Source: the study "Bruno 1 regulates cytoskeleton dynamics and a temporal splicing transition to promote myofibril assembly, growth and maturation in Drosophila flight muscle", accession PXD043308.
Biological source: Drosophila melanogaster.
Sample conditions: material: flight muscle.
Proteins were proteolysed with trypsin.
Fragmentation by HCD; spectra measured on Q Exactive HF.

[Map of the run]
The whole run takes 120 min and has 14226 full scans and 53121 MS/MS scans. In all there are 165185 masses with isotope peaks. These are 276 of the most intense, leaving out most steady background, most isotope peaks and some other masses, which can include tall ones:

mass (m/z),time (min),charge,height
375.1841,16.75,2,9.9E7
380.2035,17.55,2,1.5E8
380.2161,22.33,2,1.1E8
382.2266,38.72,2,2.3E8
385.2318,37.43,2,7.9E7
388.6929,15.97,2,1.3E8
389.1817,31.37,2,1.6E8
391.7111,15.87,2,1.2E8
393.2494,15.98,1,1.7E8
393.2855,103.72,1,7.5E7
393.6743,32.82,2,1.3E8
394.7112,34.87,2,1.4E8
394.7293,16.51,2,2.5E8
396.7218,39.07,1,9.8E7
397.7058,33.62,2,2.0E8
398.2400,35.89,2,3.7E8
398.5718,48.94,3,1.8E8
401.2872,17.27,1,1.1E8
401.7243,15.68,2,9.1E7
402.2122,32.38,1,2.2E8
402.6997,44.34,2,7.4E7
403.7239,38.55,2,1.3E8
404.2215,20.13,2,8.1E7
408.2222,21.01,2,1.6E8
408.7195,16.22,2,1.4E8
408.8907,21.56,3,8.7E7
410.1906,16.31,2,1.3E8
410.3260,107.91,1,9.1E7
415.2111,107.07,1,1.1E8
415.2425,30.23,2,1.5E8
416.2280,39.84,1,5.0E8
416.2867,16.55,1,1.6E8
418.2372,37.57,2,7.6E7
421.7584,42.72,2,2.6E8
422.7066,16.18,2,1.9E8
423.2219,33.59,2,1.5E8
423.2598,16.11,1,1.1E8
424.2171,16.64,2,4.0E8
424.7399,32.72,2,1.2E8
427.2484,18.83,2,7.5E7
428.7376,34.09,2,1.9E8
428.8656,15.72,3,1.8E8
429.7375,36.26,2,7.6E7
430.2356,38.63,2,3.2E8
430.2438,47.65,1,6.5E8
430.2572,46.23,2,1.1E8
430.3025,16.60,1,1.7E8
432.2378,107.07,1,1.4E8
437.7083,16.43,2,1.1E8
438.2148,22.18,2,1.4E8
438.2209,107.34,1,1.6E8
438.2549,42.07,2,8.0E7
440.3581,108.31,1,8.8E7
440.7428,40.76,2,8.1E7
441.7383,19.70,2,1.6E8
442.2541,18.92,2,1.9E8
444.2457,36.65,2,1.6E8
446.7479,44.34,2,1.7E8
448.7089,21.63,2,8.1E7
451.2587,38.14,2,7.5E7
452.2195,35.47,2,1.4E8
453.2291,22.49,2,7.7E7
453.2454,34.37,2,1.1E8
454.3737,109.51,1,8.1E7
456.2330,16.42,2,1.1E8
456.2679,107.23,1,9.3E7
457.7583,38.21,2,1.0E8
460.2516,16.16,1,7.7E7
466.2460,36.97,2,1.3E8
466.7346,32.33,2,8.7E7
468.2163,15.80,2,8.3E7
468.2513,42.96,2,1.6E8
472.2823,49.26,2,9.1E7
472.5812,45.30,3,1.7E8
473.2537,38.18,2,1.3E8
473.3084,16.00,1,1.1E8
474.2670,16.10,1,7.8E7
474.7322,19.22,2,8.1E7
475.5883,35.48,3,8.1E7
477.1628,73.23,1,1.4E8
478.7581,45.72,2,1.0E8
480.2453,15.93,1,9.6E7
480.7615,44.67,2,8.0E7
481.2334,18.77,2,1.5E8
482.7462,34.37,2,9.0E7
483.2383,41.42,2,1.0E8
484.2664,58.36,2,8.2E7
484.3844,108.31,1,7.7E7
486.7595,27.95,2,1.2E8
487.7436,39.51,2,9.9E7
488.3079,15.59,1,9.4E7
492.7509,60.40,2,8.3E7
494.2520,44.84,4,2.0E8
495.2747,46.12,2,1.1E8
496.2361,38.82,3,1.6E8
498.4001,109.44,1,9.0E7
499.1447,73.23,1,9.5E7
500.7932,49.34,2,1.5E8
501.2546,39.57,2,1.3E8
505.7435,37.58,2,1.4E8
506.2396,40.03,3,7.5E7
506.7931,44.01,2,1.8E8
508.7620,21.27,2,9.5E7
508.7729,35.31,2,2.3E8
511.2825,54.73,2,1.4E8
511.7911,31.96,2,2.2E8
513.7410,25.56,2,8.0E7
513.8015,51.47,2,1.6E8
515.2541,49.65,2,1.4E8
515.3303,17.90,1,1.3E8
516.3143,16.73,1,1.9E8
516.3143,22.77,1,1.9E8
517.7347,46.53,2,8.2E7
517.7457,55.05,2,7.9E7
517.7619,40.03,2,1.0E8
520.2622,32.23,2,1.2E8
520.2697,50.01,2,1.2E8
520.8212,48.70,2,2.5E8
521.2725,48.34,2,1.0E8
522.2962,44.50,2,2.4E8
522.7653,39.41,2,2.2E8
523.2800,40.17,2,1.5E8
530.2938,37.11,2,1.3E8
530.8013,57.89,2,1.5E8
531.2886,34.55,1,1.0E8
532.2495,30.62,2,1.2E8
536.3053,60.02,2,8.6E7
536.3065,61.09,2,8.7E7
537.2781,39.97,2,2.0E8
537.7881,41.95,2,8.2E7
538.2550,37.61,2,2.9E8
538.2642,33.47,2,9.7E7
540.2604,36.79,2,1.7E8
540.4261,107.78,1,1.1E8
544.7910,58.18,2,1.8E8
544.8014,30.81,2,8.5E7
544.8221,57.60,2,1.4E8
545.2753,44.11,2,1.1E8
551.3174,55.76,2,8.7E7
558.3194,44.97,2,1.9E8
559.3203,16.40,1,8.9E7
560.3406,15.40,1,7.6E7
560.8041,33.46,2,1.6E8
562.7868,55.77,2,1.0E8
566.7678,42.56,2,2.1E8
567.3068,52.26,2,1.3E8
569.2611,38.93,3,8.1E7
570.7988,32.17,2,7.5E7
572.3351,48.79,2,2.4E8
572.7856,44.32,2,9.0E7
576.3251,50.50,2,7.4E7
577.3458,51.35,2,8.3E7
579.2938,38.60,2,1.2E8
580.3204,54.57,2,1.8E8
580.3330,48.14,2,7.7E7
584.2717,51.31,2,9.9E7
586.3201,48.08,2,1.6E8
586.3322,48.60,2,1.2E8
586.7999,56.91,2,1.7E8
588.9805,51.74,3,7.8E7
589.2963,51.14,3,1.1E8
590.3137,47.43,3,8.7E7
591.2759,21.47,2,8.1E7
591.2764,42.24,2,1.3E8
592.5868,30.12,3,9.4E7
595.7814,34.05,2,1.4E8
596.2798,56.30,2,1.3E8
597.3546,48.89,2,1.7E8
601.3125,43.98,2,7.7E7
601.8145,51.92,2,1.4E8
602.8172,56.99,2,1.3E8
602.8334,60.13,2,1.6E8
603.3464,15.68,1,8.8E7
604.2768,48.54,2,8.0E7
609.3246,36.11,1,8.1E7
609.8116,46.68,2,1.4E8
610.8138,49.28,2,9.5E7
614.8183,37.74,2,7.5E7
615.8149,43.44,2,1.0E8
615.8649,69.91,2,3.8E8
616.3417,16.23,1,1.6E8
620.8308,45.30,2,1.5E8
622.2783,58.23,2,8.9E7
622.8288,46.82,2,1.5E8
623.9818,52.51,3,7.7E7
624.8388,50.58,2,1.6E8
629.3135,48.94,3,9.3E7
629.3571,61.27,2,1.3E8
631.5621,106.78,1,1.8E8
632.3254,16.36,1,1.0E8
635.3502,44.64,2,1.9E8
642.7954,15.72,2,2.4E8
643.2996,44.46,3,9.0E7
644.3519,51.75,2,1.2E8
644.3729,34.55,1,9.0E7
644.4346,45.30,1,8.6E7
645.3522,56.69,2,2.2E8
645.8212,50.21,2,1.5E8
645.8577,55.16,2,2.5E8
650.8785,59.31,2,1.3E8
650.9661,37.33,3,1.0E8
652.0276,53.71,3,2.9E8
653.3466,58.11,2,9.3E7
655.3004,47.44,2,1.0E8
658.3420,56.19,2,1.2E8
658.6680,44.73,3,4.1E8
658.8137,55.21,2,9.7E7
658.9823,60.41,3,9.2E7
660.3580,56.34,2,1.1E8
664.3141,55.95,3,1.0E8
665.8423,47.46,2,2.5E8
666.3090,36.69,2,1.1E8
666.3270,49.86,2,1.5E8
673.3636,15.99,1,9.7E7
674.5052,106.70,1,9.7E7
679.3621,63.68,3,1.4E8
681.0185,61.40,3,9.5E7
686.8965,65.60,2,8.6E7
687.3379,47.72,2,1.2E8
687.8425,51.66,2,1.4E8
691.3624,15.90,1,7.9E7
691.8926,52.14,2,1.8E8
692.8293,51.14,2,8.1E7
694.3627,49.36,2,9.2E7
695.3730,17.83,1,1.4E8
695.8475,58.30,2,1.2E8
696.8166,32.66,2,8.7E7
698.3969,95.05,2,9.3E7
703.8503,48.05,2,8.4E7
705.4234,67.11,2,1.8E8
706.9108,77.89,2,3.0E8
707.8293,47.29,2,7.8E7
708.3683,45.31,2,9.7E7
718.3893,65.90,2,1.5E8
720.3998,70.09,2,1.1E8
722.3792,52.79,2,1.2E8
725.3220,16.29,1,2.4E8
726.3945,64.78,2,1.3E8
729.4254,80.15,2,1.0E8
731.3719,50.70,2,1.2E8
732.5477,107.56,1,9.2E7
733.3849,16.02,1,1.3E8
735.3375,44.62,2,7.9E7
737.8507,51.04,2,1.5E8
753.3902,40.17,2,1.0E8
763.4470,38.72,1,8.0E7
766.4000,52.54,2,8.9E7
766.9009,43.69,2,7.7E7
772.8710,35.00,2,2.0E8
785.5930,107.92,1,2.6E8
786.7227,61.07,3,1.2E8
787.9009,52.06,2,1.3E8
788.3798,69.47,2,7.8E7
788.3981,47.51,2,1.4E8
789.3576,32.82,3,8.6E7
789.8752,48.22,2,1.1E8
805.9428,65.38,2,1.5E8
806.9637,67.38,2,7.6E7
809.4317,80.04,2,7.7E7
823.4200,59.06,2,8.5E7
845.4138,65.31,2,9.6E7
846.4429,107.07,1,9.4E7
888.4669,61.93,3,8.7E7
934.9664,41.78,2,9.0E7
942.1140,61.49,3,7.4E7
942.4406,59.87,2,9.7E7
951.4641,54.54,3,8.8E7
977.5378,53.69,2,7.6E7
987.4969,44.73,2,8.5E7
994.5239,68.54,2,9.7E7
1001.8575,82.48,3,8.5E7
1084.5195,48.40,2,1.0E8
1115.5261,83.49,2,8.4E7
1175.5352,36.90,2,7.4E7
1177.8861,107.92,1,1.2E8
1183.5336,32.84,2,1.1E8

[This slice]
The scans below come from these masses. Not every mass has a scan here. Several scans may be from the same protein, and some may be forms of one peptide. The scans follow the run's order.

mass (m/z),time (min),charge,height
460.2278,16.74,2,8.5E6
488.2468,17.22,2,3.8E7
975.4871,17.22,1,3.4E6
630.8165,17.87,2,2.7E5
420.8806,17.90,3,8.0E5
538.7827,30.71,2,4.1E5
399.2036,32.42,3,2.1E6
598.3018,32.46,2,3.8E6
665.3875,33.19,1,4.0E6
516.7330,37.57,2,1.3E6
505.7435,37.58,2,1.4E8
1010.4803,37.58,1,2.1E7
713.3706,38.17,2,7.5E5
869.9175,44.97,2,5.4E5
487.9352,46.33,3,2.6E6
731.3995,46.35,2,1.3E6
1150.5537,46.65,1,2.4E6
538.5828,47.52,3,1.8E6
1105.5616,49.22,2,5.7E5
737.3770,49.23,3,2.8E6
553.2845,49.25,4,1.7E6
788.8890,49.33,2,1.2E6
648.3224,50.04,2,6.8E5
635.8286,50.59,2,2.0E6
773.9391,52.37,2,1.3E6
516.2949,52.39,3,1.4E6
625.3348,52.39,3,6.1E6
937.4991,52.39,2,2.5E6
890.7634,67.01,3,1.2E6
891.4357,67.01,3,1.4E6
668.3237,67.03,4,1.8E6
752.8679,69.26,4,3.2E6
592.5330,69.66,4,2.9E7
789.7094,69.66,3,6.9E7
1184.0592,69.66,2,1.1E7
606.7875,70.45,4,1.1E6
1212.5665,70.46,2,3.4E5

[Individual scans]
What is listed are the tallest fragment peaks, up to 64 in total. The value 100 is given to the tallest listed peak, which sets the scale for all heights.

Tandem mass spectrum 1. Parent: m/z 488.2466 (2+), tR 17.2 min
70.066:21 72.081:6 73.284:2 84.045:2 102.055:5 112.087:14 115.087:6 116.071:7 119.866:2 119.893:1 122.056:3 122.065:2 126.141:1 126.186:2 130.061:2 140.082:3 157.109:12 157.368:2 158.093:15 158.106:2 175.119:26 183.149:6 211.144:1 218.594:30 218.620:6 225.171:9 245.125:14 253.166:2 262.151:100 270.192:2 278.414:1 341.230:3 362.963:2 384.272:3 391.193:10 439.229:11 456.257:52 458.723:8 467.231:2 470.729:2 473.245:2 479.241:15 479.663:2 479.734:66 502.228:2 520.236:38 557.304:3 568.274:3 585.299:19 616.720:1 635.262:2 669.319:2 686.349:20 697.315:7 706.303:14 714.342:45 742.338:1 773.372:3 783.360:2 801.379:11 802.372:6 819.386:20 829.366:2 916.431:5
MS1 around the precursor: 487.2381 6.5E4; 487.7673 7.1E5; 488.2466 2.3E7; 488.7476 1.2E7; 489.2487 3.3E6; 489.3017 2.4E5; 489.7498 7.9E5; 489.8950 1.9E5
First choice: RLADEESR
Match confidence: very strong, 99%
Alternatives: -
Protein: Myosin heavy chain, muscle (Mhc, P05661)
Peak annotations:
imm(E-H2O): 84.045
imm(E): 102.055
imm(R-NH3): 112.087
y1-H2O: 157.109
y1-NH3: 158.093
y1: 175.119
y2-NH3: 245.125
b2-NH3: 253.166
y2: 262.151
b2: 270.192
b3: 341.230
y3: 391.193
b4-NH3: 439.229
b4: 456.257
precursor-H2O++: 479.241
precursor-NH3++: 479.734
y4-H2O: 502.228
y4: 520.236
a5: 557.304
b5-NH3: 568.274
b5: 585.299
y5: 635.262
a6: 686.349
b6-NH3: 697.315
y6: 706.303
b6: 714.342
b7-H2O: 783.360
b7: 801.379
y7: 819.386

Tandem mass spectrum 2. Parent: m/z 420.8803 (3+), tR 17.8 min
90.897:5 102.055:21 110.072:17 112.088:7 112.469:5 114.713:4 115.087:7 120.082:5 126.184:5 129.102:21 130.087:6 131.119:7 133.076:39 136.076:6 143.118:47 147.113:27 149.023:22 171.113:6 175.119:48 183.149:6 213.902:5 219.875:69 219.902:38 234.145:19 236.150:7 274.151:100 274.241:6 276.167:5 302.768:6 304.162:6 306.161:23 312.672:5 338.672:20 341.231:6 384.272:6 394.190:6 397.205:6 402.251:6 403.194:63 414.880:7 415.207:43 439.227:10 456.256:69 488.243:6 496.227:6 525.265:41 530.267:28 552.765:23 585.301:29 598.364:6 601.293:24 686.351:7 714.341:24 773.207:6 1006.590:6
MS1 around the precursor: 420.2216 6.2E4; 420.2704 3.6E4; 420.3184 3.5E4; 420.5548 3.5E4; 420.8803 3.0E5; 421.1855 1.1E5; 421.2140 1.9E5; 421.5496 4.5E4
Compared with scan 1, this peptide measures about 285.14 Da heavier. The peaks in common include scan 1's b3, b4, b5, b6 and y1.
First choice: RLADEESRER
Match confidence: very strong, 99%
Alternatives: -
Protein: Myosin heavy chain, muscle (Mhc, P05661)
Peak annotations:
imm(E): 102.055
imm(R-NH3): 112.088
y1: 175.119
y4++: 274.151
y2: 304.162
y5++: 338.672
b3: 341.231
y6-H2O++: 394.190
y6++: 403.194
precursor-H2O+++: 414.880
precursor-NH3+++: 415.207
b4-NH3: 439.227
b4: 456.256
y8++: 496.227
y4-NH3: 530.267
y9++: 552.765
b5: 585.301
a6: 686.351
b6: 714.341

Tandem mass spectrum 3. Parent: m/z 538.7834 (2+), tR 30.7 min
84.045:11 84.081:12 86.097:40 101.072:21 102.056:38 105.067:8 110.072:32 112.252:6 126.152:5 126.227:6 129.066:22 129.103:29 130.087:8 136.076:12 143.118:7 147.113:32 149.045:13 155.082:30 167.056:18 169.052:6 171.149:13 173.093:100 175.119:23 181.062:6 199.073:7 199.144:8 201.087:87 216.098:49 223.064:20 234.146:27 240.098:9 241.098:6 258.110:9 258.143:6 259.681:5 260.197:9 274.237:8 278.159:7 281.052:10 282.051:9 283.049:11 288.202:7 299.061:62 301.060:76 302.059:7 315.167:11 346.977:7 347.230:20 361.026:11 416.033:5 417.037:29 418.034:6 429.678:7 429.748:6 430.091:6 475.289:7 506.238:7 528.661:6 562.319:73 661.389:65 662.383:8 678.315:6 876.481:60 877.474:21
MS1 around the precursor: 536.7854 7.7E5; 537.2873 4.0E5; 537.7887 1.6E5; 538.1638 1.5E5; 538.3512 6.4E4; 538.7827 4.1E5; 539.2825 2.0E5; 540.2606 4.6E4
First choice: AESQVSQLSK
Match confidence: very strong, 99%
Alternatives: -
Protein: Myosin heavy chain, muscle (Mhc, P05661)
Peak annotations:
imm(E-H2O): 84.045
imm(K-NH3): 84.081
imm(L/I): 86.097
imm(Q): 101.072
imm(E): 102.056
y1-H2O: 129.103
y1-NH3: 130.087
y1: 147.113
a2: 173.093
b2: 201.087
y2: 234.146
SQV internal: 315.167
y3: 347.230
y4: 475.289
y5: 562.319
y6: 661.389
y8: 876.481

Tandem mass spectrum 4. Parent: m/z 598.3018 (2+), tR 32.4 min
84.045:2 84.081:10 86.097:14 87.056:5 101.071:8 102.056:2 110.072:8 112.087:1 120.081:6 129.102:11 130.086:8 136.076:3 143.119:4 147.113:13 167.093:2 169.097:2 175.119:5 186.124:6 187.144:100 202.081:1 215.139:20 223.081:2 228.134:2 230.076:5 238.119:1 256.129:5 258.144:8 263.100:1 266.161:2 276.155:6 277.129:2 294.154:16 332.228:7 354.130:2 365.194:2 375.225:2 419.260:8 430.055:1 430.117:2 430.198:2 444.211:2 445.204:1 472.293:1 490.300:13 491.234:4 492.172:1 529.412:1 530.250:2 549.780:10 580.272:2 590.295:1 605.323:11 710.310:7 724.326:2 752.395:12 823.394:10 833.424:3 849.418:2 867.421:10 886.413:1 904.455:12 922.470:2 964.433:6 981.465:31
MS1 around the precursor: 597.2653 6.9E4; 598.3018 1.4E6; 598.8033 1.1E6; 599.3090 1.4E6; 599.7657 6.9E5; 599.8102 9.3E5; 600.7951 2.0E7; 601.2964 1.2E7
First choice: TLNDFDASK[+57.0215]K
Match confidence: strong, 90%
Alternatives: -
Protein: Myosin heavy chain, muscle (Mhc, P05661)
Peak annotations:
imm(K-NH3): 84.081
imm(L/I): 86.097
imm(N): 87.056
imm(F): 120.081
y1-H2O: 129.102
y1-NH3: 130.086
y1: 147.113
a2: 187.144
ND-CO internal: 202.081
b2: 215.139
LN internal: 228.134
ND internal: 230.076
DF internal: 263.100
y2: 332.228
y3: 419.260
b4: 444.211
y4-H2O: 472.293
y4: 490.300
y8++: 491.234
NDFD internal: 492.172
y5: 605.323
y6: 752.395
y7-H2O: 849.418
y7: 867.421
y8-NH3: 964.433
y8: 981.465

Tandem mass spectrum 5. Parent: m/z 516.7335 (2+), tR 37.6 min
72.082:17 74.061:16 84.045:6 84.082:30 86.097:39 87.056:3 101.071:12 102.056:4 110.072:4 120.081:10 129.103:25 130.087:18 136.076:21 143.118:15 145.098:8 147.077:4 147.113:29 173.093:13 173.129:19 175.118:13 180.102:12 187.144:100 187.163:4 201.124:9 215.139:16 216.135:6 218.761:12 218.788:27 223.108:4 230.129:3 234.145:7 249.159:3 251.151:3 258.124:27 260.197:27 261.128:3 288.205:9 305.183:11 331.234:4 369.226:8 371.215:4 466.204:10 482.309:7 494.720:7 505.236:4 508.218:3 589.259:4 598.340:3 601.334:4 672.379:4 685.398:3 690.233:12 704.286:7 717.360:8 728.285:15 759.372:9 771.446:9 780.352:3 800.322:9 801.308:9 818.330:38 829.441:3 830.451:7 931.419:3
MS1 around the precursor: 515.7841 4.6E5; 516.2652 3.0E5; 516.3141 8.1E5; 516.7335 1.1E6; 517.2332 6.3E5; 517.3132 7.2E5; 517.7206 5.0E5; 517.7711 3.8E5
Relative to scan 4, the neutral mass is about 163.14 Da lighter. Recurring here: scan 4's b2 and y1. Moved by the same mass: scan 4's y7 to 704.286 (y6 here), y8 to 818.330 (y7 here).
First choice: TLNDFDASK, carrying a sodium ion in place of a proton (+21.982 Da) at an undetermined site
Match confidence: strong, 90%
Alternatives: -
Protein: Myosin heavy chain, muscle (Mhc, P05661)
Peak annotations:
a1: 74.061
imm(K-NH3): 84.082
imm(L/I): 86.097
imm(N): 87.056
imm(F): 120.081
y1-H2O: 129.103
y1-NH3: 130.087
y1: 147.113
a2: 187.144
b2: 215.139
y2-H2O: 216.135
y2: 234.145
y3: 305.183
precursor-NH3++: 508.218
y6: 704.286
b6: 728.285
y7-H2O: 800.322
y7-NH3: 801.308
y7: 818.330
y8: 931.419

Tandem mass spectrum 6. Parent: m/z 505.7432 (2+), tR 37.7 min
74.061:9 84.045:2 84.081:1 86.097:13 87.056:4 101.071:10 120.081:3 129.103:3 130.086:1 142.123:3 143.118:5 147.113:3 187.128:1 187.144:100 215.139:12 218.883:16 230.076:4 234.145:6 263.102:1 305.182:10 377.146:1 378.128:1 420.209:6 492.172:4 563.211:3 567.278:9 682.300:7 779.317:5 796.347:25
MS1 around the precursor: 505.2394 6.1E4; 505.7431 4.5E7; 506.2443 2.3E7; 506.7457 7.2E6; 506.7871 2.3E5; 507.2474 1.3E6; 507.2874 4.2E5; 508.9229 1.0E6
Relative to scan 5, the neutral mass is about 21.98 Da lighter. Shared peaks include scan 5's b2, y1, y2 and y3. Moved by the same mass: that scan's y6 to 682.300, y7 to 796.347.
First choice: TLNDFDASK
Match confidence: very strong, 99%
Alternatives: -
Protein: Myosin heavy chain, muscle (Mhc, P05661)
Peak annotations:
a1: 74.061
imm(K-NH3): 84.081
imm(L/I): 86.097
imm(N): 87.056
imm(F): 120.081
y1-H2O: 129.103
y1-NH3: 130.086
y1: 147.113
a2: 187.144
b2: 215.139
ND internal: 230.076
y2: 234.145
DF internal: 263.102
y3: 305.182
NDF internal: 377.146
DFD internal: 378.128
y4: 420.209
NDFD internal: 492.172
y5: 567.278
y6: 682.300
y7-NH3: 779.317
y7: 796.347

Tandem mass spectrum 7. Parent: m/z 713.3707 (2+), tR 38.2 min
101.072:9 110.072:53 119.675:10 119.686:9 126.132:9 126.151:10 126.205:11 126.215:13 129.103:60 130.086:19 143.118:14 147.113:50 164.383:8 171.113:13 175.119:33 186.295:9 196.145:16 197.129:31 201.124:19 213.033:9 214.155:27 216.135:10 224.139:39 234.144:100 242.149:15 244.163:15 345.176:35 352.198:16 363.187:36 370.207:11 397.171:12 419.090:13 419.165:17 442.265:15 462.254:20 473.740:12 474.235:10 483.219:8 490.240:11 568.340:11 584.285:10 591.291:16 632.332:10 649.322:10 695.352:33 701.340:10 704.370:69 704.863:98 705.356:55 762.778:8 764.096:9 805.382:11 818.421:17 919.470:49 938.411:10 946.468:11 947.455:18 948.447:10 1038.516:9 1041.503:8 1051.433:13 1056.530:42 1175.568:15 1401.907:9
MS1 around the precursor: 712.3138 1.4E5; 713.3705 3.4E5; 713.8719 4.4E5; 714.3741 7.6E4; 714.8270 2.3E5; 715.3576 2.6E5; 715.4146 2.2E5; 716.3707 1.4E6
First choice: QLQHTLNEVQ[+0.9840]SK
Match confidence: very strong, 99%
Alternatives: -
Protein: Myosin heavy chain, muscle (Mhc, P05661)
Peak annotations:
a1: 101.072
imm(H): 110.072
y1-H2O: 129.103
y1-NH3: 130.086
y1: 147.113
a2: 214.155
y2-H2O: 216.135
b2-H2O: 224.139
y2: 234.144
b2: 242.149
y3-H2O: 345.176
b3-H2O: 352.198
y3: 363.187
b3: 370.207
y4: 462.254
b8-H2O++: 473.740
b8-NH3++: 474.235
b4-NH3: 490.240
y10-NH3++: 584.285
y5: 591.291
precursor-H2O++: 704.370
y7: 818.421
y8: 919.470
b8-H2O: 946.468
b8-NH3: 947.455
y9-H2O: 1038.516
y9: 1056.530
b10-NH3: 1175.568

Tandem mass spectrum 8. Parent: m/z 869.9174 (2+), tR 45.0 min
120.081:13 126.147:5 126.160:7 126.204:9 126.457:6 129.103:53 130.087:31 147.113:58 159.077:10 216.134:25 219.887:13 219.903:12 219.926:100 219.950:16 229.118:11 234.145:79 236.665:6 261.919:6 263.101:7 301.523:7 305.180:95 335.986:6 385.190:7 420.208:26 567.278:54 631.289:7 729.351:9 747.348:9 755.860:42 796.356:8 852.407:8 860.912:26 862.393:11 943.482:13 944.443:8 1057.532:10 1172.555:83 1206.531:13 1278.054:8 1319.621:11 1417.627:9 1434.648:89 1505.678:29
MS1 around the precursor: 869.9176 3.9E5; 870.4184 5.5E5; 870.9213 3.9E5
Against scan 6, the neutral mass is about 728.35 Da heavier. Recurring here: scan 6's y1, y2, y3, y4 and y5. Shifted by that mass: that scan's b2 to 943.482 (b8 here).
First choice: LDETNRTLNDFDASK
Match confidence: very strong, 99%
Alternatives: -
Protein: Myosin heavy chain, muscle (Mhc, P05661)
Peak annotations:
imm(F): 120.081
y1-H2O: 129.103
y1-NH3: 130.087
y1: 147.113
AS internal: 159.077
y2-H2O: 216.134
b2: 229.118
y2: 234.145
DF internal: 263.101
y3: 305.180
y4: 420.208
y5: 567.278
b6: 729.351
y13-NH3++: 747.348
y13++: 755.860
precursor-H2O++: 860.912
b8: 943.482
b9: 1057.532
b10: 1172.555
b11: 1319.621
b12-NH3: 1417.627
b12: 1434.648
b13: 1505.678

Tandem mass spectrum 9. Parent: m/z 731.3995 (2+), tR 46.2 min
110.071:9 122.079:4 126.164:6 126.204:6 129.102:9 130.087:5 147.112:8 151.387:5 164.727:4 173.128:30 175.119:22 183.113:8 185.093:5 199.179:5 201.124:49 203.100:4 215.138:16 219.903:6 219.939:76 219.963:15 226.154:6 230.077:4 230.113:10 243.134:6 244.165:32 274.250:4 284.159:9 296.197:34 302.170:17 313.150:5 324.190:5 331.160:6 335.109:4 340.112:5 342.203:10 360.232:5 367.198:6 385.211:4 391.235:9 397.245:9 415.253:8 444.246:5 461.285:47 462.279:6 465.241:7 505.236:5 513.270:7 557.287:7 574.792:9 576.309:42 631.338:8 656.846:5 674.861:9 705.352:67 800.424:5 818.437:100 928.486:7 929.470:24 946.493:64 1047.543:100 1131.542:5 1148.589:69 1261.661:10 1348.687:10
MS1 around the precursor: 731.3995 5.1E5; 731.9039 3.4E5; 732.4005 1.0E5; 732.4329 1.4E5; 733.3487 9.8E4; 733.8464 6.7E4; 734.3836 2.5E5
First choice: ISLTTQLEDTK[+57.0215]R
Match confidence: strong, 90%
Alternatives: -
Protein: Myosin heavy chain, muscle (Mhc, P05661)
Peak annotations:
a2: 173.128
y1: 175.119
b2-H2O: 183.113
b2: 201.124
LT internal: 215.138
TQ internal: 230.113
LE internal: 243.134
SLT-H2O internal: 284.159
b3-H2O: 296.197
SLT internal: 302.170
TTQ-H2O internal: 313.150
TTQ internal: 331.160
y2: 360.232
b4-H2O: 397.245
b4: 415.253
LTTQ internal: 444.246
y3: 461.285
y7-NH3++: 465.241
y9++: 574.792
y4: 576.309
y10++: 631.338
y11++: 674.861
y5: 705.352
y6-H2O: 800.424
y6: 818.437
y7-H2O: 928.486
y7-NH3: 929.470
y7: 946.493
y8: 1047.543
y9-NH3: 1131.542
y9: 1148.589
y10: 1261.661
y11: 1348.687

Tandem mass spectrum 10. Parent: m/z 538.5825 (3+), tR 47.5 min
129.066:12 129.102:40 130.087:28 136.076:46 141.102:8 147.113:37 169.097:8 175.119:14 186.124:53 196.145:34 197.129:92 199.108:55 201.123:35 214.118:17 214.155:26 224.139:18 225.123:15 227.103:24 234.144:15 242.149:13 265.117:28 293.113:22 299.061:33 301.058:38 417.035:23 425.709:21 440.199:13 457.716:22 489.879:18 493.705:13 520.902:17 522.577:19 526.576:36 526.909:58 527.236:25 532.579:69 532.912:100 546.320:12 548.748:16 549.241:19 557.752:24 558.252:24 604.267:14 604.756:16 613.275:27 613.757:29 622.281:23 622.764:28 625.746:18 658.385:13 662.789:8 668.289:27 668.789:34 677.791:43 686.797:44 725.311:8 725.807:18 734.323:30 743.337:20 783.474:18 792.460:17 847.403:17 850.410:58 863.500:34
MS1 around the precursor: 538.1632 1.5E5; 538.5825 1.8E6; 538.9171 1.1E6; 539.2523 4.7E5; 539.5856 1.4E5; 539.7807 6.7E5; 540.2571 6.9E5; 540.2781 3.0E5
First choice: QLEEAESQVSQLSK plus a calcium ion in place of two protons (+37.947 Da), site not determined
Match confidence: weak, 40%
Alternatives: -
Protein: Myosin heavy chain, muscle (Mhc, P05661), if the peptide is right
Peak annotations:
y1-H2O: 129.102
y1-NH3: 130.087
y1: 147.113
a2: 214.155
b2-H2O: 224.139
b2-NH3: 225.123
y2: 234.144
b2: 242.149
precursor-H2O+++: 532.579
precursor-H2O+++ M+1: 532.912
y10-H2O++: 548.748
y10-NH3++: 549.241
y10++: 557.752
y10++ M+1: 558.252
y11-H2O++: 613.275
y11-NH3++: 613.757
y11++: 622.281
y12-H2O++: 677.791
y12++: 686.797
y13++: 743.337

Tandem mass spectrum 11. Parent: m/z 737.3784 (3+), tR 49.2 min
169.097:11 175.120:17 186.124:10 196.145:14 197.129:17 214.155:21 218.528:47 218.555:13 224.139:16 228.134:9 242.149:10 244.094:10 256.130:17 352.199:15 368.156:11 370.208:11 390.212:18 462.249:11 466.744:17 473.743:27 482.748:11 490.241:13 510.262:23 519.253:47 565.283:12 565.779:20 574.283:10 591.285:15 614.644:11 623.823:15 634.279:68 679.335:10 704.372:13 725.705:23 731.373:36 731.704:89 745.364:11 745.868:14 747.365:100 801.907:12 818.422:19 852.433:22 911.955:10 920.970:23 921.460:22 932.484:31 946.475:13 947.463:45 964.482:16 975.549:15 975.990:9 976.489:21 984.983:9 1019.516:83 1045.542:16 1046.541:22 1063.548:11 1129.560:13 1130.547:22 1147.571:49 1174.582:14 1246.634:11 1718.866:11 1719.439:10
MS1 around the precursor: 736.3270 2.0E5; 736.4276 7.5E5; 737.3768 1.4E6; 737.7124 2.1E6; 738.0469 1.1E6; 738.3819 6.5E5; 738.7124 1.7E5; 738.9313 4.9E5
Relative to scan 7, the neutral mass is about 784.39 Da heavier. The peaks in common include scan 7's b2 and b3. Moved by the same mass: that scan's y3 to 1147.571 (y9 here), y4 to 1246.634 (y10 here).
First choice: QLQHTLNEVQSK[+57.0215]LDETNR
Match confidence: strong, 90%
Alternatives: -
Protein: Myosin heavy chain, muscle (Mhc, P05661)
Peak annotations:
y1: 175.120
a2: 214.155
b2-H2O: 224.139
LN internal: 228.134
b2: 242.149
NE internal: 244.094
b3-H2O: 352.199
b3: 370.208
y3: 390.212
y7++: 466.744
b8-H2O++: 473.743
b8++: 482.748
b4-NH3: 490.241
y8++: 510.262
y4: 519.253
y9-H2O++: 565.283
y9-NH3++: 565.779
y9++: 574.283
b5-NH3: 591.285
y10++: 623.823
y5: 634.279
y11-H2O++: 679.335
b6-NH3: 704.372
precursor-H2O+++: 731.373
precursor-NH3+++: 731.704
y12++: 745.364
y12++ M+1: 745.868
y6: 747.365
y13++: 801.907
b7-NH3: 818.422
y14++: 852.433
y15-H2O++: 911.955
y15++: 920.970
y7: 932.484
b8-H2O: 946.475
b8-NH3: 947.463
b8: 964.482
y16-H2O++: 975.990
y16-NH3++: 976.489
y16++: 984.983
y8: 1019.516
b9-H2O: 1045.542
b9-NH3: 1046.541
b9: 1063.548
y9-H2O: 1129.560
y9-NH3: 1130.547
y9: 1147.571
b10-NH3: 1174.582
y10: 1246.634

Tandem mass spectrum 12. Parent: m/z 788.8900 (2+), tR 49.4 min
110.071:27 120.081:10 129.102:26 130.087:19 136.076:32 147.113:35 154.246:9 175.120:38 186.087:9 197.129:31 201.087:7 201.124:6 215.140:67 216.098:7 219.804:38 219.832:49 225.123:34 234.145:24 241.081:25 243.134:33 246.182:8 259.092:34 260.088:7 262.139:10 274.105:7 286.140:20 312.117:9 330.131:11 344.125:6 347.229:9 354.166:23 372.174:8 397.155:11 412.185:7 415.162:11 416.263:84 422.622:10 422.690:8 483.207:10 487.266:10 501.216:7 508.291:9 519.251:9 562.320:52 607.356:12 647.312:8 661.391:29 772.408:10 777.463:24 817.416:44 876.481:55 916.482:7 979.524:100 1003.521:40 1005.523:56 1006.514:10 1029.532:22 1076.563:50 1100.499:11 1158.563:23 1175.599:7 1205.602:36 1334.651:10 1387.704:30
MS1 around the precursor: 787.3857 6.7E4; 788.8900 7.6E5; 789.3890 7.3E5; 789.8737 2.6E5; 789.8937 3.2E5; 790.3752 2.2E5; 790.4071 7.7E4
Compared with scan 3, this peptide measures about 500.21 Da heavier. The peaks in common include that scan's y1, y2, y3, y5, y6 and y8.
First choice: Q[+0.9840]LEEAESQVSQLSK
Match confidence: very strong, 99%
Alternatives: -
Protein: Myosin heavy chain, muscle (Mhc, P05661)
Peak annotations:
y1-H2O: 129.102
y1-NH3: 130.087
y1: 147.113
a2: 215.140
b2-H2O: 225.123
y2: 234.145
b2: 243.134
EEA-H2O internal: 312.117
EEA internal: 330.131
y3: 347.229
b3-H2O: 354.166
b3: 372.174
b4-H2O: 483.207
b4: 501.216
y5: 562.320
y6: 661.391
y8: 876.481
y9: 1005.523
y10: 1076.563
y11: 1205.602
y12: 1334.651

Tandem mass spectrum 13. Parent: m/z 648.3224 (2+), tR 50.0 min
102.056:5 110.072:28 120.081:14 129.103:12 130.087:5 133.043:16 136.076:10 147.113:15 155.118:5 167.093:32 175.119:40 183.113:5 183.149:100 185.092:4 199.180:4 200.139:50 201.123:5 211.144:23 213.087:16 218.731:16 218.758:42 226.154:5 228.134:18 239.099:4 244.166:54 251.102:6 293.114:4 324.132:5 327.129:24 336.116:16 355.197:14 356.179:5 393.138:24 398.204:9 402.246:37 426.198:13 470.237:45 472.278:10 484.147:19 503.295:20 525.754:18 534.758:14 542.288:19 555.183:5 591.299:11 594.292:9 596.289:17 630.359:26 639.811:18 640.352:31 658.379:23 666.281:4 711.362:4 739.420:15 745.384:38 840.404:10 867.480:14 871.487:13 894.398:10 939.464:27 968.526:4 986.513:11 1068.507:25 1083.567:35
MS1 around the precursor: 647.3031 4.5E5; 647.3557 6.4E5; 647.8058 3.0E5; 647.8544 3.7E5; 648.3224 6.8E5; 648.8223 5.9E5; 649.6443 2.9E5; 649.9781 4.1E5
First choice: NLEH[+57.0215]DLDNLR
Match confidence: moderate, 75%
Alternatives: -
Protein: Myosin heavy chain, muscle (Mhc, P05661), if the peptide is right
Peak annotations:
imm(E): 102.056
imm(H): 110.072
y1: 175.119
a2: 200.139
b2: 228.134
y3: 402.246
y7++: 470.237
y8-H2O++: 525.754
y8++: 534.758
y9++: 591.299
y5: 630.359
precursor-NH3++: 639.811
b5: 666.281
y6: 745.384
b7: 894.398
y7: 939.464
y8: 1068.507

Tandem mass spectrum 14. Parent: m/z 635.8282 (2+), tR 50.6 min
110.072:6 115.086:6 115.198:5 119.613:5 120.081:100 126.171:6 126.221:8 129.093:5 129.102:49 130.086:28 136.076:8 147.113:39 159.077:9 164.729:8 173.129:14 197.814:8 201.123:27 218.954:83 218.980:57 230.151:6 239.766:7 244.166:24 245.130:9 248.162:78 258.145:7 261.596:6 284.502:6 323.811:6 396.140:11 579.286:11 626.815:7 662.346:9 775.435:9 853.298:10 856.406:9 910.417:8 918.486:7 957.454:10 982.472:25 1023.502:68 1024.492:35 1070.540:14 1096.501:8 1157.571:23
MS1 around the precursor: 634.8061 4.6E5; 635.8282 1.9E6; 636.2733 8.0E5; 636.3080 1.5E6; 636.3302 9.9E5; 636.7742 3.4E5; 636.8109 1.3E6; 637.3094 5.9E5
Compared with scan 9, this peptide measures about 191.14 Da lighter. Recurring here: that scan's b2. Shifted by that mass, divided by the ion's charge: that scan's y8 to 856.406 (y7 here), y9 to 957.454 (y8 here), y10 to 1070.540 (y9 here), y11++ to 579.286 (y10++ here).
First choice: ISLTTQLEDTK with a sodium ion in place of a proton (+21.982 Da) (unlocalised)
Match confidence: strong, 90%
Alternatives: -
Protein: Myosin heavy chain, muscle (Mhc, P05661)
Peak annotations:
y1-H2O: 129.102
y1-NH3: 130.086
y1: 147.113
a2: 173.129
b2: 201.123
y2-H2O: 230.151
y2: 248.162
y10++: 579.286
y7: 856.406
y8: 957.454
b9: 1023.502
y9: 1070.540
y10: 1157.571

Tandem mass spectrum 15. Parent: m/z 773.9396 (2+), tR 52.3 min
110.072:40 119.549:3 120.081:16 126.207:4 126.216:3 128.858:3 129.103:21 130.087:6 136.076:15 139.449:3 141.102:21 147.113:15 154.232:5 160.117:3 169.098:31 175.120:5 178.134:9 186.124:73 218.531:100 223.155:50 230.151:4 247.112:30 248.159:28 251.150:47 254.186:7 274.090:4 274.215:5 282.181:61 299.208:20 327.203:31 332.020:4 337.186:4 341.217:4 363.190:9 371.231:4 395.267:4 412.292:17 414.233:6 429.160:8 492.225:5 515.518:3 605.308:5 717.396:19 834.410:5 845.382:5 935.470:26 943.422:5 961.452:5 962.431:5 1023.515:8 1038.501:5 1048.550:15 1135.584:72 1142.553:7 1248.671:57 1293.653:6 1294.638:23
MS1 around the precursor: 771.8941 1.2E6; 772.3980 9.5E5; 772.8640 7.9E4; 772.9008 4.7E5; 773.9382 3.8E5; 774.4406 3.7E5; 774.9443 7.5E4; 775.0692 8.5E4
Relative to scan 14, this peptide measures about 276.22 Da heavier. Shared peaks include scan 14's y1 and y2. Shifted by that mass, divided by the ion's charge: scan 14's y10++ to 717.396 (y12++ here).
First choice: IK[+57.0215]ISLTTQLEDTK
Match confidence: strong, 90%
Alternatives: -
Protein: Myosin heavy chain, muscle (Mhc, P05661)
Peak annotations:
y1-H2O: 129.103
y1-NH3: 130.087
y1: 147.113
y2-H2O: 230.151
y2: 248.159
b2-NH3: 282.181
b2: 299.208
y3: 363.190
b3-NH3: 395.267
b3: 412.292
y4: 492.225
y5: 605.308
y12++: 717.396
y7: 834.410
y8: 935.470
y9: 1048.550
y10: 1135.584
y11: 1248.671

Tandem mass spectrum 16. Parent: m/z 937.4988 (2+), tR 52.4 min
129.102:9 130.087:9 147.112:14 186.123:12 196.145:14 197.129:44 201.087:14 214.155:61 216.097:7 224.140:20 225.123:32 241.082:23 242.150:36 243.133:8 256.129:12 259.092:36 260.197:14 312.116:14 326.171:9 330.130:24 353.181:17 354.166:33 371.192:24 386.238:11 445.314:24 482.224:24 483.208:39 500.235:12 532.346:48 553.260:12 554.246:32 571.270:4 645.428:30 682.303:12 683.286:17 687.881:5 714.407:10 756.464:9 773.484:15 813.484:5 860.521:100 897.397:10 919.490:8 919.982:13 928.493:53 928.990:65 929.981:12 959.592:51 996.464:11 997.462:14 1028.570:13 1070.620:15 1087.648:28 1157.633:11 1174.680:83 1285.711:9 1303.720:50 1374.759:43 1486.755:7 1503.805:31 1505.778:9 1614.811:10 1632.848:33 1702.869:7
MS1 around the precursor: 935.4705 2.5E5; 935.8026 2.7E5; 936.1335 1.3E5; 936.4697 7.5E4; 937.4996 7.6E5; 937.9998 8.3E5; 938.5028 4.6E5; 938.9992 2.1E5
First choice: QLEEAESQVSQLSK[+57.0215]IK
Match confidence: strong, 90%
Alternatives: -
Protein: Myosin heavy chain, muscle (Mhc, P05661)
Peak annotations:
y1-H2O: 129.102
y1-NH3: 130.087
y1: 147.112
EA internal: 201.087
a2: 214.155
SQ internal: 216.097
b2-H2O: 224.140
b2-NH3: 225.123
EE-H2O internal: 241.082
b2: 242.150
LE internal: 243.133
EE internal: 259.092
y2: 260.197
EEA internal: 330.130
b3-H2O: 353.181
b3-NH3: 354.166
b3: 371.192
LSK[+57.0215] internal: 386.238
y3: 445.314
b4-H2O: 482.224
b4-NH3: 483.208
b4: 500.235
y4: 532.346
b5-H2O: 553.260
b5-NH3: 554.246
b5: 571.270
y5: 645.428
b6-H2O: 682.303
b6-NH3: 683.286
y12++: 687.881
y6-NH3: 756.464
y6: 773.484
y7: 860.521
b8-H2O: 897.397
precursor-H2O++: 928.493
precursor-NH3++: 928.990
y8: 959.592
b9-H2O: 996.464
b9-H2O M+1: 997.462
y9-NH3: 1070.620
y9: 1087.648
y10: 1174.680
y11-H2O: 1285.711
y11: 1303.720
y12: 1374.759
y13: 1503.805
b14: 1614.811
y14: 1632.848

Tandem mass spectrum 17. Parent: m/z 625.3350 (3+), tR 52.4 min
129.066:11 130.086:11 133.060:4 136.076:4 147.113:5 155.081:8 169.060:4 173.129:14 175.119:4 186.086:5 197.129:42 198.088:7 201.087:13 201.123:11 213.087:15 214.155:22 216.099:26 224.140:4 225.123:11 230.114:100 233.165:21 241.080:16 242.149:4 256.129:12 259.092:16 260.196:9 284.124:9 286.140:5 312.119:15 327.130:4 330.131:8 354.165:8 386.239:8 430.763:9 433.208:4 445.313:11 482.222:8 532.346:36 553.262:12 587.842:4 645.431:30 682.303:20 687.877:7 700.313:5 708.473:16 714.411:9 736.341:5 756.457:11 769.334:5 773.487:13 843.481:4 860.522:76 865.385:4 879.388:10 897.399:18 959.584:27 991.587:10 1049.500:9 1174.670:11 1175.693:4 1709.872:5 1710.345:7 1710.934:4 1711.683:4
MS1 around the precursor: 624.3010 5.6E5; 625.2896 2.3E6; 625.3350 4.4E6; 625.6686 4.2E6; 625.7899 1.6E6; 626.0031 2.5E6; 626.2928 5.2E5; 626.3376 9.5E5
The same neutral mass as scan 16, at another charge and at about the same time. Recurring here: scan 16's y3, y4, y5, y6, y7, y8, y10 and y12++.
First choice: QLEEAESQVSQLSK[+57.0215]IK
Match confidence: strong, 90%
Alternatives: -
Protein: Myosin heavy chain, muscle (Mhc, P05661)
Peak annotations:
y1-NH3: 130.086
y1: 147.113
LS-CO internal: 173.129
SQ-H2O internal: 198.088
EA internal: 201.087
LS internal: 201.123
a2: 214.155
SQ internal: 216.099
b2-H2O: 224.140
b2-NH3: 225.123
EE-H2O internal: 241.080
b2: 242.149
EE internal: 259.092
y2: 260.196
EEA-H2O internal: 312.119
EEA internal: 330.131
b3-NH3: 354.165
LSK[+57.0215] internal: 386.239
y7++: 430.763
y3: 445.313
b4-H2O: 482.222
y4: 532.346
b5-H2O: 553.262
y10++: 587.842
y5: 645.431
b6-H2O: 682.303
y12++: 687.877
b6: 700.313
y6-NH3: 756.457
b7-H2O: 769.334
y6: 773.487
y7-NH3: 843.481
y7: 860.522
b8-H2O: 897.399
y8: 959.584
y10: 1174.670
b15-H2O: 1709.872

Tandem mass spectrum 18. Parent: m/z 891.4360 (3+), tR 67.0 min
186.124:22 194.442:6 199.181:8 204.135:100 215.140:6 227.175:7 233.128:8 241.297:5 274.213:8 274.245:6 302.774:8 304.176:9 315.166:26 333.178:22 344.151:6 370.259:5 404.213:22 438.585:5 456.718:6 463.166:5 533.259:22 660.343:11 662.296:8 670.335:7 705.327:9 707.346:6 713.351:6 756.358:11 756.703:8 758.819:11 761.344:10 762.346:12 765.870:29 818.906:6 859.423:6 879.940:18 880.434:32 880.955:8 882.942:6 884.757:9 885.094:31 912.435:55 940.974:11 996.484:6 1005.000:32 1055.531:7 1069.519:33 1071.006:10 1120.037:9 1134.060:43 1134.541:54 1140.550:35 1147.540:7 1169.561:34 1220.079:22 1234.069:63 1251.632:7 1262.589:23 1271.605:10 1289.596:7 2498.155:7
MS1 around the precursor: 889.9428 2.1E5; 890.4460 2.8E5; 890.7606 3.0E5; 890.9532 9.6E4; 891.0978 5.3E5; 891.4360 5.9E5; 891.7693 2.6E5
First choice: FRNLEHDLDNLREQVEEEAEGK isolated at M+2
Match confidence: strong, 90%
Alternatives: -
Protein: Myosin heavy chain, muscle (Mhc, P05661)
Peak annotations:
y2-H2O: 186.124
y2: 204.135
b2: 304.176
y3-H2O: 315.166
y3: 333.178
y4: 404.213
b7++: 456.718
y5: 533.259
b5: 660.343
y6: 662.296
y13++: 765.870
y15++: 879.940
y15++ M+1: 880.434
precursor-H2O+++: 884.757
precursor-NH3+++: 885.094
b7: 912.435
b16-NH3++: 996.484
b16++: 1005.000
b17++: 1069.519
b18++: 1134.060
b9: 1140.550
b19++: 1169.561
b20++: 1234.069
b21++: 1262.589

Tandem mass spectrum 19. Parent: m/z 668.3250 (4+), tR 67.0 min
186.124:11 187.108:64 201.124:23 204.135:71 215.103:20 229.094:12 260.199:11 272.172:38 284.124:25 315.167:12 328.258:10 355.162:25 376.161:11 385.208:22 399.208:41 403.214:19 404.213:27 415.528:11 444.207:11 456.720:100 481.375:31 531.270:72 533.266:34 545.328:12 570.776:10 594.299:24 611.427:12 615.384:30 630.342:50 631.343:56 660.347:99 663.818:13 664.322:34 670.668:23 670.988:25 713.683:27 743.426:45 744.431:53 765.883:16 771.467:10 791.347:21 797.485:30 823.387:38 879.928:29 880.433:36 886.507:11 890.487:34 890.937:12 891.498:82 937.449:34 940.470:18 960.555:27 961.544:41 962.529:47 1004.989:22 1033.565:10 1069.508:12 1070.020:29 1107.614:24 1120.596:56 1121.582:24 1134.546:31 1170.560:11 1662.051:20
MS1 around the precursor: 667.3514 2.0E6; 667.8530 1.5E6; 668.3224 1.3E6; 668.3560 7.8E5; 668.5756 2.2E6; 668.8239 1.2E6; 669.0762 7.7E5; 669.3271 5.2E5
First choice: FRNLEHDLDNLREQVEEEAEGK
Match confidence: very strong, 99%
Alternatives: -
Protein: Myosin heavy chain, muscle (Mhc, P05661)
Peak annotations:
y2-H2O: 186.124
y2-NH3: 187.108
y2: 204.135
y3-H2O: 315.167
b6++: 399.208
y4: 404.213
b7++: 456.720
y5: 533.266
b9++: 570.776
b14+++: 594.299
b5: 660.347
precursor-H2O++++: 663.818
y17+++: 670.988
y13++: 765.883
y7: 791.347
y14++: 823.387
y15++: 879.928
y15++ M+1: 880.433
b14++: 890.937
y16++: 937.449
b15++: 940.470
b16++: 1004.989
b17++: 1069.508

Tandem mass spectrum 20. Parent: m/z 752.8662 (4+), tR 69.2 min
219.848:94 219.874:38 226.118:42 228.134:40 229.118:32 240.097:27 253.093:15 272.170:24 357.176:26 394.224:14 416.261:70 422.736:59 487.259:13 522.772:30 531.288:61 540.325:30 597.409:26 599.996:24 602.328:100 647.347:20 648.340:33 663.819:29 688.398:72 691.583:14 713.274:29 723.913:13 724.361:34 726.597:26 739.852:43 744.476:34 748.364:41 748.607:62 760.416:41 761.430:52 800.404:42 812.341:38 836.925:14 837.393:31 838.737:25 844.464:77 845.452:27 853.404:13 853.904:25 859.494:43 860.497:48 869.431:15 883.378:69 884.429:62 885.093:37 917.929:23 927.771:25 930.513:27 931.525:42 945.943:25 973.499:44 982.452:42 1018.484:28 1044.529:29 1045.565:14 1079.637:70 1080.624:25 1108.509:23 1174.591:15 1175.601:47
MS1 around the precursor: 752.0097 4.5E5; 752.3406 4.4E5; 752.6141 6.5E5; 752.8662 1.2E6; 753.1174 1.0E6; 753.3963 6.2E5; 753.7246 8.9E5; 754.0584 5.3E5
First choice: NLEHDLDNLREQVEEEAEGK[+58.0055]ADLQR
Match confidence: weak, 40%
Alternatives: -
Protein: Myosin heavy chain, muscle (Mhc, P05661), if the peptide is right
Peak annotations:
b2: 228.134
b3: 357.176
y3: 416.261
y4: 531.288
y5: 602.328
y22++++: 663.819
precursor-H2O++++: 748.364
precursor-NH3++++: 748.607
y7: 845.452
b14++: 853.404
b14++ M+1: 853.904
b15++: 917.929
y23+++: 927.771
b16++: 982.452

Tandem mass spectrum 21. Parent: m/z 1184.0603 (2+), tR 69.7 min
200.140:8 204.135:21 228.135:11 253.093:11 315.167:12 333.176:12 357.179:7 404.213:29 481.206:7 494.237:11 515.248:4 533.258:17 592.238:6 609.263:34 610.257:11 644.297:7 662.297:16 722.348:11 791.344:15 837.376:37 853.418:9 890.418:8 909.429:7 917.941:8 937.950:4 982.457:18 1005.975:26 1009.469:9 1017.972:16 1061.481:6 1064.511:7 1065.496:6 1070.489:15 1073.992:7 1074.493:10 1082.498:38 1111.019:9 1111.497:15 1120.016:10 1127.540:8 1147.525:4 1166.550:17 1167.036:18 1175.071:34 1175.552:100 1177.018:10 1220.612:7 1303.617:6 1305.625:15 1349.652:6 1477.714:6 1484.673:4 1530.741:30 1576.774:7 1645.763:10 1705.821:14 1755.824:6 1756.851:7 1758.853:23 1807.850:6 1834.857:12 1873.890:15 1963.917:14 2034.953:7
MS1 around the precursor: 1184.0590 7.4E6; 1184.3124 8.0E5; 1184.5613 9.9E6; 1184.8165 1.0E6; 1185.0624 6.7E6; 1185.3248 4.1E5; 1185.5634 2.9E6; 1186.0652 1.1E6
Against scan 19, the neutral mass is about 303.16 Da lighter. Recurring here: scan 19's y2, y4, y5 and y7. Moved by the same mass, divided by the ion's charge: scan 19's b5 to 357.179 (b3 here), b16++ to 853.418 (b14++ here), b17++ to 917.941 (b15++ here).
First choice: NLEHDLDNLREQVEEEAEGK
Match confidence: very strong, 99%
Alternatives: -
Protein: Myosin heavy chain, muscle (Mhc, P05661)
Peak annotations:
a2: 200.140
y2: 204.135
b2: 228.135
HD internal: 253.093
y3-H2O: 315.167
y3: 333.176
b3: 357.179
y4: 404.213
HDLD internal: 481.206
b4: 494.237
y5-H2O: 515.248
y5: 533.258
b5-NH3: 592.238
b5: 609.263
y6-H2O: 644.297
y6: 662.297
b6: 722.348
y7: 791.344
b7: 837.376
b14++: 853.418
y8: 890.418
b15-NH3++: 909.429
b15++: 917.941
b16++: 982.457
y17++: 1005.975
b17-NH3++: 1009.469
b17++: 1017.972
y18-H2O++: 1061.481
b9: 1064.511
y18++: 1070.489
b18-NH3++: 1073.992
b18-NH3++ M+1: 1074.493
b18++: 1082.498
b19++: 1111.019
y10: 1147.525
precursor-H2O++: 1175.071
precursor-NH3++: 1175.552
b10: 1220.612
y11: 1303.617
b11: 1349.652
b12: 1477.714
y13: 1530.741
b13: 1576.774
y14: 1645.763
b14: 1705.821
y15: 1758.853
b15: 1834.857
y16: 1873.890
b16: 1963.917
b17: 2034.953

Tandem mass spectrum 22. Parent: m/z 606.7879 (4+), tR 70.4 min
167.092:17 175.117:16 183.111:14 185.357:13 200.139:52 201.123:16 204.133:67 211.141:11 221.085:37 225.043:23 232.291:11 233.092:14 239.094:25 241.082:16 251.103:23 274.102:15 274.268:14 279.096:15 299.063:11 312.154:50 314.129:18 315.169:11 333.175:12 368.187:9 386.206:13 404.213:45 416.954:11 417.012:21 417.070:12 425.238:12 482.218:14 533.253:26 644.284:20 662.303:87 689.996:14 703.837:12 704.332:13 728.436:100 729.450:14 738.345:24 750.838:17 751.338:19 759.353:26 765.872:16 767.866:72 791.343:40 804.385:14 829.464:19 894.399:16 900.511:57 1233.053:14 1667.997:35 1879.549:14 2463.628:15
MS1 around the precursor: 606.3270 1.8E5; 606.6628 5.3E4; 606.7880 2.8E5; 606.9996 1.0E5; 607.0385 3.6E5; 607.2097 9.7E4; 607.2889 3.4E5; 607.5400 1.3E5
First choice: [+57.0215]-NLEHDLDNLREQVEEEAEGK
Match confidence: very weak, 15%
Alternatives: NLEH[+57.0215]DLDNLREQVEEEAEGK, very weak, 15%
The site of the modification is ambiguous.
Protein: Myosin heavy chain, muscle (Mhc, P05661), if the peptide is right
Peak annotations under the best match:
y3++: 167.092
y2: 204.133
y3-H2O: 315.169
y3: 333.175
a3: 386.206
y4: 404.213
y5: 533.253
y6-H2O: 644.284
y6: 662.303
b11++: 703.837
b12-NH3++: 759.353
y13++: 765.872
b12++: 767.866
y7: 791.343
b7: 894.399

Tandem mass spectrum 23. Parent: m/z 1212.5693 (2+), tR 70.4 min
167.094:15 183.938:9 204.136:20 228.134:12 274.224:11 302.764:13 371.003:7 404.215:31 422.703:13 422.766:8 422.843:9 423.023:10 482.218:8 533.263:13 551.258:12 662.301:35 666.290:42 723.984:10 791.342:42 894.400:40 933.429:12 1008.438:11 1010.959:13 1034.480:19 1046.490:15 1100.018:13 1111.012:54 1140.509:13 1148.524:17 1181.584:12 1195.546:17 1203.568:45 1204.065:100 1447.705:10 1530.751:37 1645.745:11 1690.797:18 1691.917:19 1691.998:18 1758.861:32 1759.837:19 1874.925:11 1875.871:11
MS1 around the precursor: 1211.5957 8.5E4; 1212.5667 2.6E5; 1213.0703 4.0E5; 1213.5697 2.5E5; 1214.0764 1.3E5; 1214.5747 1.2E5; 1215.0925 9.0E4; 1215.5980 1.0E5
Compared with scan 21, the neutral mass is about 57.02 Da heavier. Recurring here: that scan's y2, y4, y5, y6, y7, y13, y14 and y15. Moved by the same mass, divided by the ion's charge: that scan's b4 to 551.258, b5 to 666.290, b7 to 894.400, b16++ to 1010.959, b17++ to 1046.490.
First choice: NLEH[+57.0215]DLDNLREQVEEEAEGK
Match confidence: moderate, 70%
Alternatives: -
Protein: Myosin heavy chain, muscle (Mhc, P05661), if the peptide is right
Peak annotations:
y2: 204.136
b2: 228.134
y4: 404.215
y5: 533.263
b4: 551.258
y6: 662.301
b5: 666.290
y7: 791.342
b7: 894.400
b8: 1008.438
b16++: 1010.959
y17++: 1034.480
b17++: 1046.490
b18++: 1111.012
precursor-H2O++: 1203.568
precursor-NH3++: 1204.065
y13: 1530.751
y14: 1645.745
y15: 1758.861

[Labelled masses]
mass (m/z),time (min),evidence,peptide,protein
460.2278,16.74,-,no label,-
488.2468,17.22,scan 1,RLADEESR,Mhc
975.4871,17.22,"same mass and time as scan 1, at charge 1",RLADEESR,Mhc
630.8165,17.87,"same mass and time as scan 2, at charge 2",RLADEESRER,Mhc
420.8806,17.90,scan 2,RLADEESRER,Mhc
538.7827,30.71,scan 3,AESQVSQLSK,Mhc
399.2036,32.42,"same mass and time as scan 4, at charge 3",TLNDFDASK[+57.0215]K,Mhc
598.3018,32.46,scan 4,TLNDFDASK[+57.0215]K,Mhc
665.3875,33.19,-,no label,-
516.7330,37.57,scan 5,"TLNDFDASK and a sodium ion in place of a proton (+21.982 Da), position not fixed by the fragments",Mhc
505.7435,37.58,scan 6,TLNDFDASK,Mhc
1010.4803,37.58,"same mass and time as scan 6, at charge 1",TLNDFDASK,Mhc
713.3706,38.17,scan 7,QLQHTLNEVQ[+0.9840]SK,Mhc
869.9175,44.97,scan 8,LDETNRTLNDFDASK,Mhc
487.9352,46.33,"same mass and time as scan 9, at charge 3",ISLTTQLEDTK[+57.0215]R,Mhc
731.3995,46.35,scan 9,ISLTTQLEDTK[+57.0215]R,Mhc
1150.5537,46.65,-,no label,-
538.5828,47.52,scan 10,QLEEAESQVSQLSK with a calcium ion in place of two protons (+37.947 Da); the site is not settled (only a guess),"Mhc, if the peptide is right"
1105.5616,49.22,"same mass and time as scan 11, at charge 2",QLQHTLNEVQSK[+57.0215]LDETNR,Mhc
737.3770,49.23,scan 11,QLQHTLNEVQSK[+57.0215]LDETNR,Mhc
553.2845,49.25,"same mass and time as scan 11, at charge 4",QLQHTLNEVQSK[+57.0215]LDETNR,Mhc
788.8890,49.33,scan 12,Q[+0.9840]LEEAESQVSQLSK,Mhc
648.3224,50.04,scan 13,NLEH[+57.0215]DLDNLR (uncertain),"Mhc, if the peptide is right"
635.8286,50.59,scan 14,ISLTTQLEDTK + a sodium ion in place of a proton (+21.982 Da) (site open),Mhc
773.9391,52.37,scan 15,IK[+57.0215]ISLTTQLEDTK,Mhc
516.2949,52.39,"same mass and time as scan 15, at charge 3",IK[+57.0215]ISLTTQLEDTK,Mhc
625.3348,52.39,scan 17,QLEEAESQVSQLSK[+57.0215]IK,Mhc
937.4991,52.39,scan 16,QLEEAESQVSQLSK[+57.0215]IK,Mhc
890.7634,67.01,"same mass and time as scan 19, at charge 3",FRNLEHDLDNLREQVEEEAEGK,Mhc
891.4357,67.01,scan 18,FRNLEHDLDNLREQVEEEAEGK isolated at M+2,Mhc
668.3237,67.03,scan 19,FRNLEHDLDNLREQVEEEAEGK,Mhc
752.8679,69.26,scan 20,NLEHDLDNLREQVEEEAEGK[+58.0055]ADLQR (only a guess),"Mhc, if the peptide is right"
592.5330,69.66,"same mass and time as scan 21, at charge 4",NLEHDLDNLREQVEEEAEGK,Mhc
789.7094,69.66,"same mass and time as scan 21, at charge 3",NLEHDLDNLREQVEEEAEGK,Mhc
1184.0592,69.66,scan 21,NLEHDLDNLREQVEEEAEGK,Mhc
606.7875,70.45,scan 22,[+57.0215]-NLEHDLDNLREQVEEEAEGK (only a guess),"Mhc, if the peptide is right"
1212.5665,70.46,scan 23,NLEH[+57.0215]DLDNLREQVEEEAEGK (uncertain),"Mhc, if the peptide is right"

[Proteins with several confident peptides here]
- Scans 1, 2, 3, 4, 5, 6, 7, 8, 9, 11, 12, 14, 15, 16, 17, 18, 19 and 21: 15 peptides of Myosin heavy chain, muscle (Mhc, P05661). These scans cover residues 1250-1277, 1289-1325 and 1332-1353 of its 1962 residues. Scans 10, 13, 20, 22 and 23 may belong here too.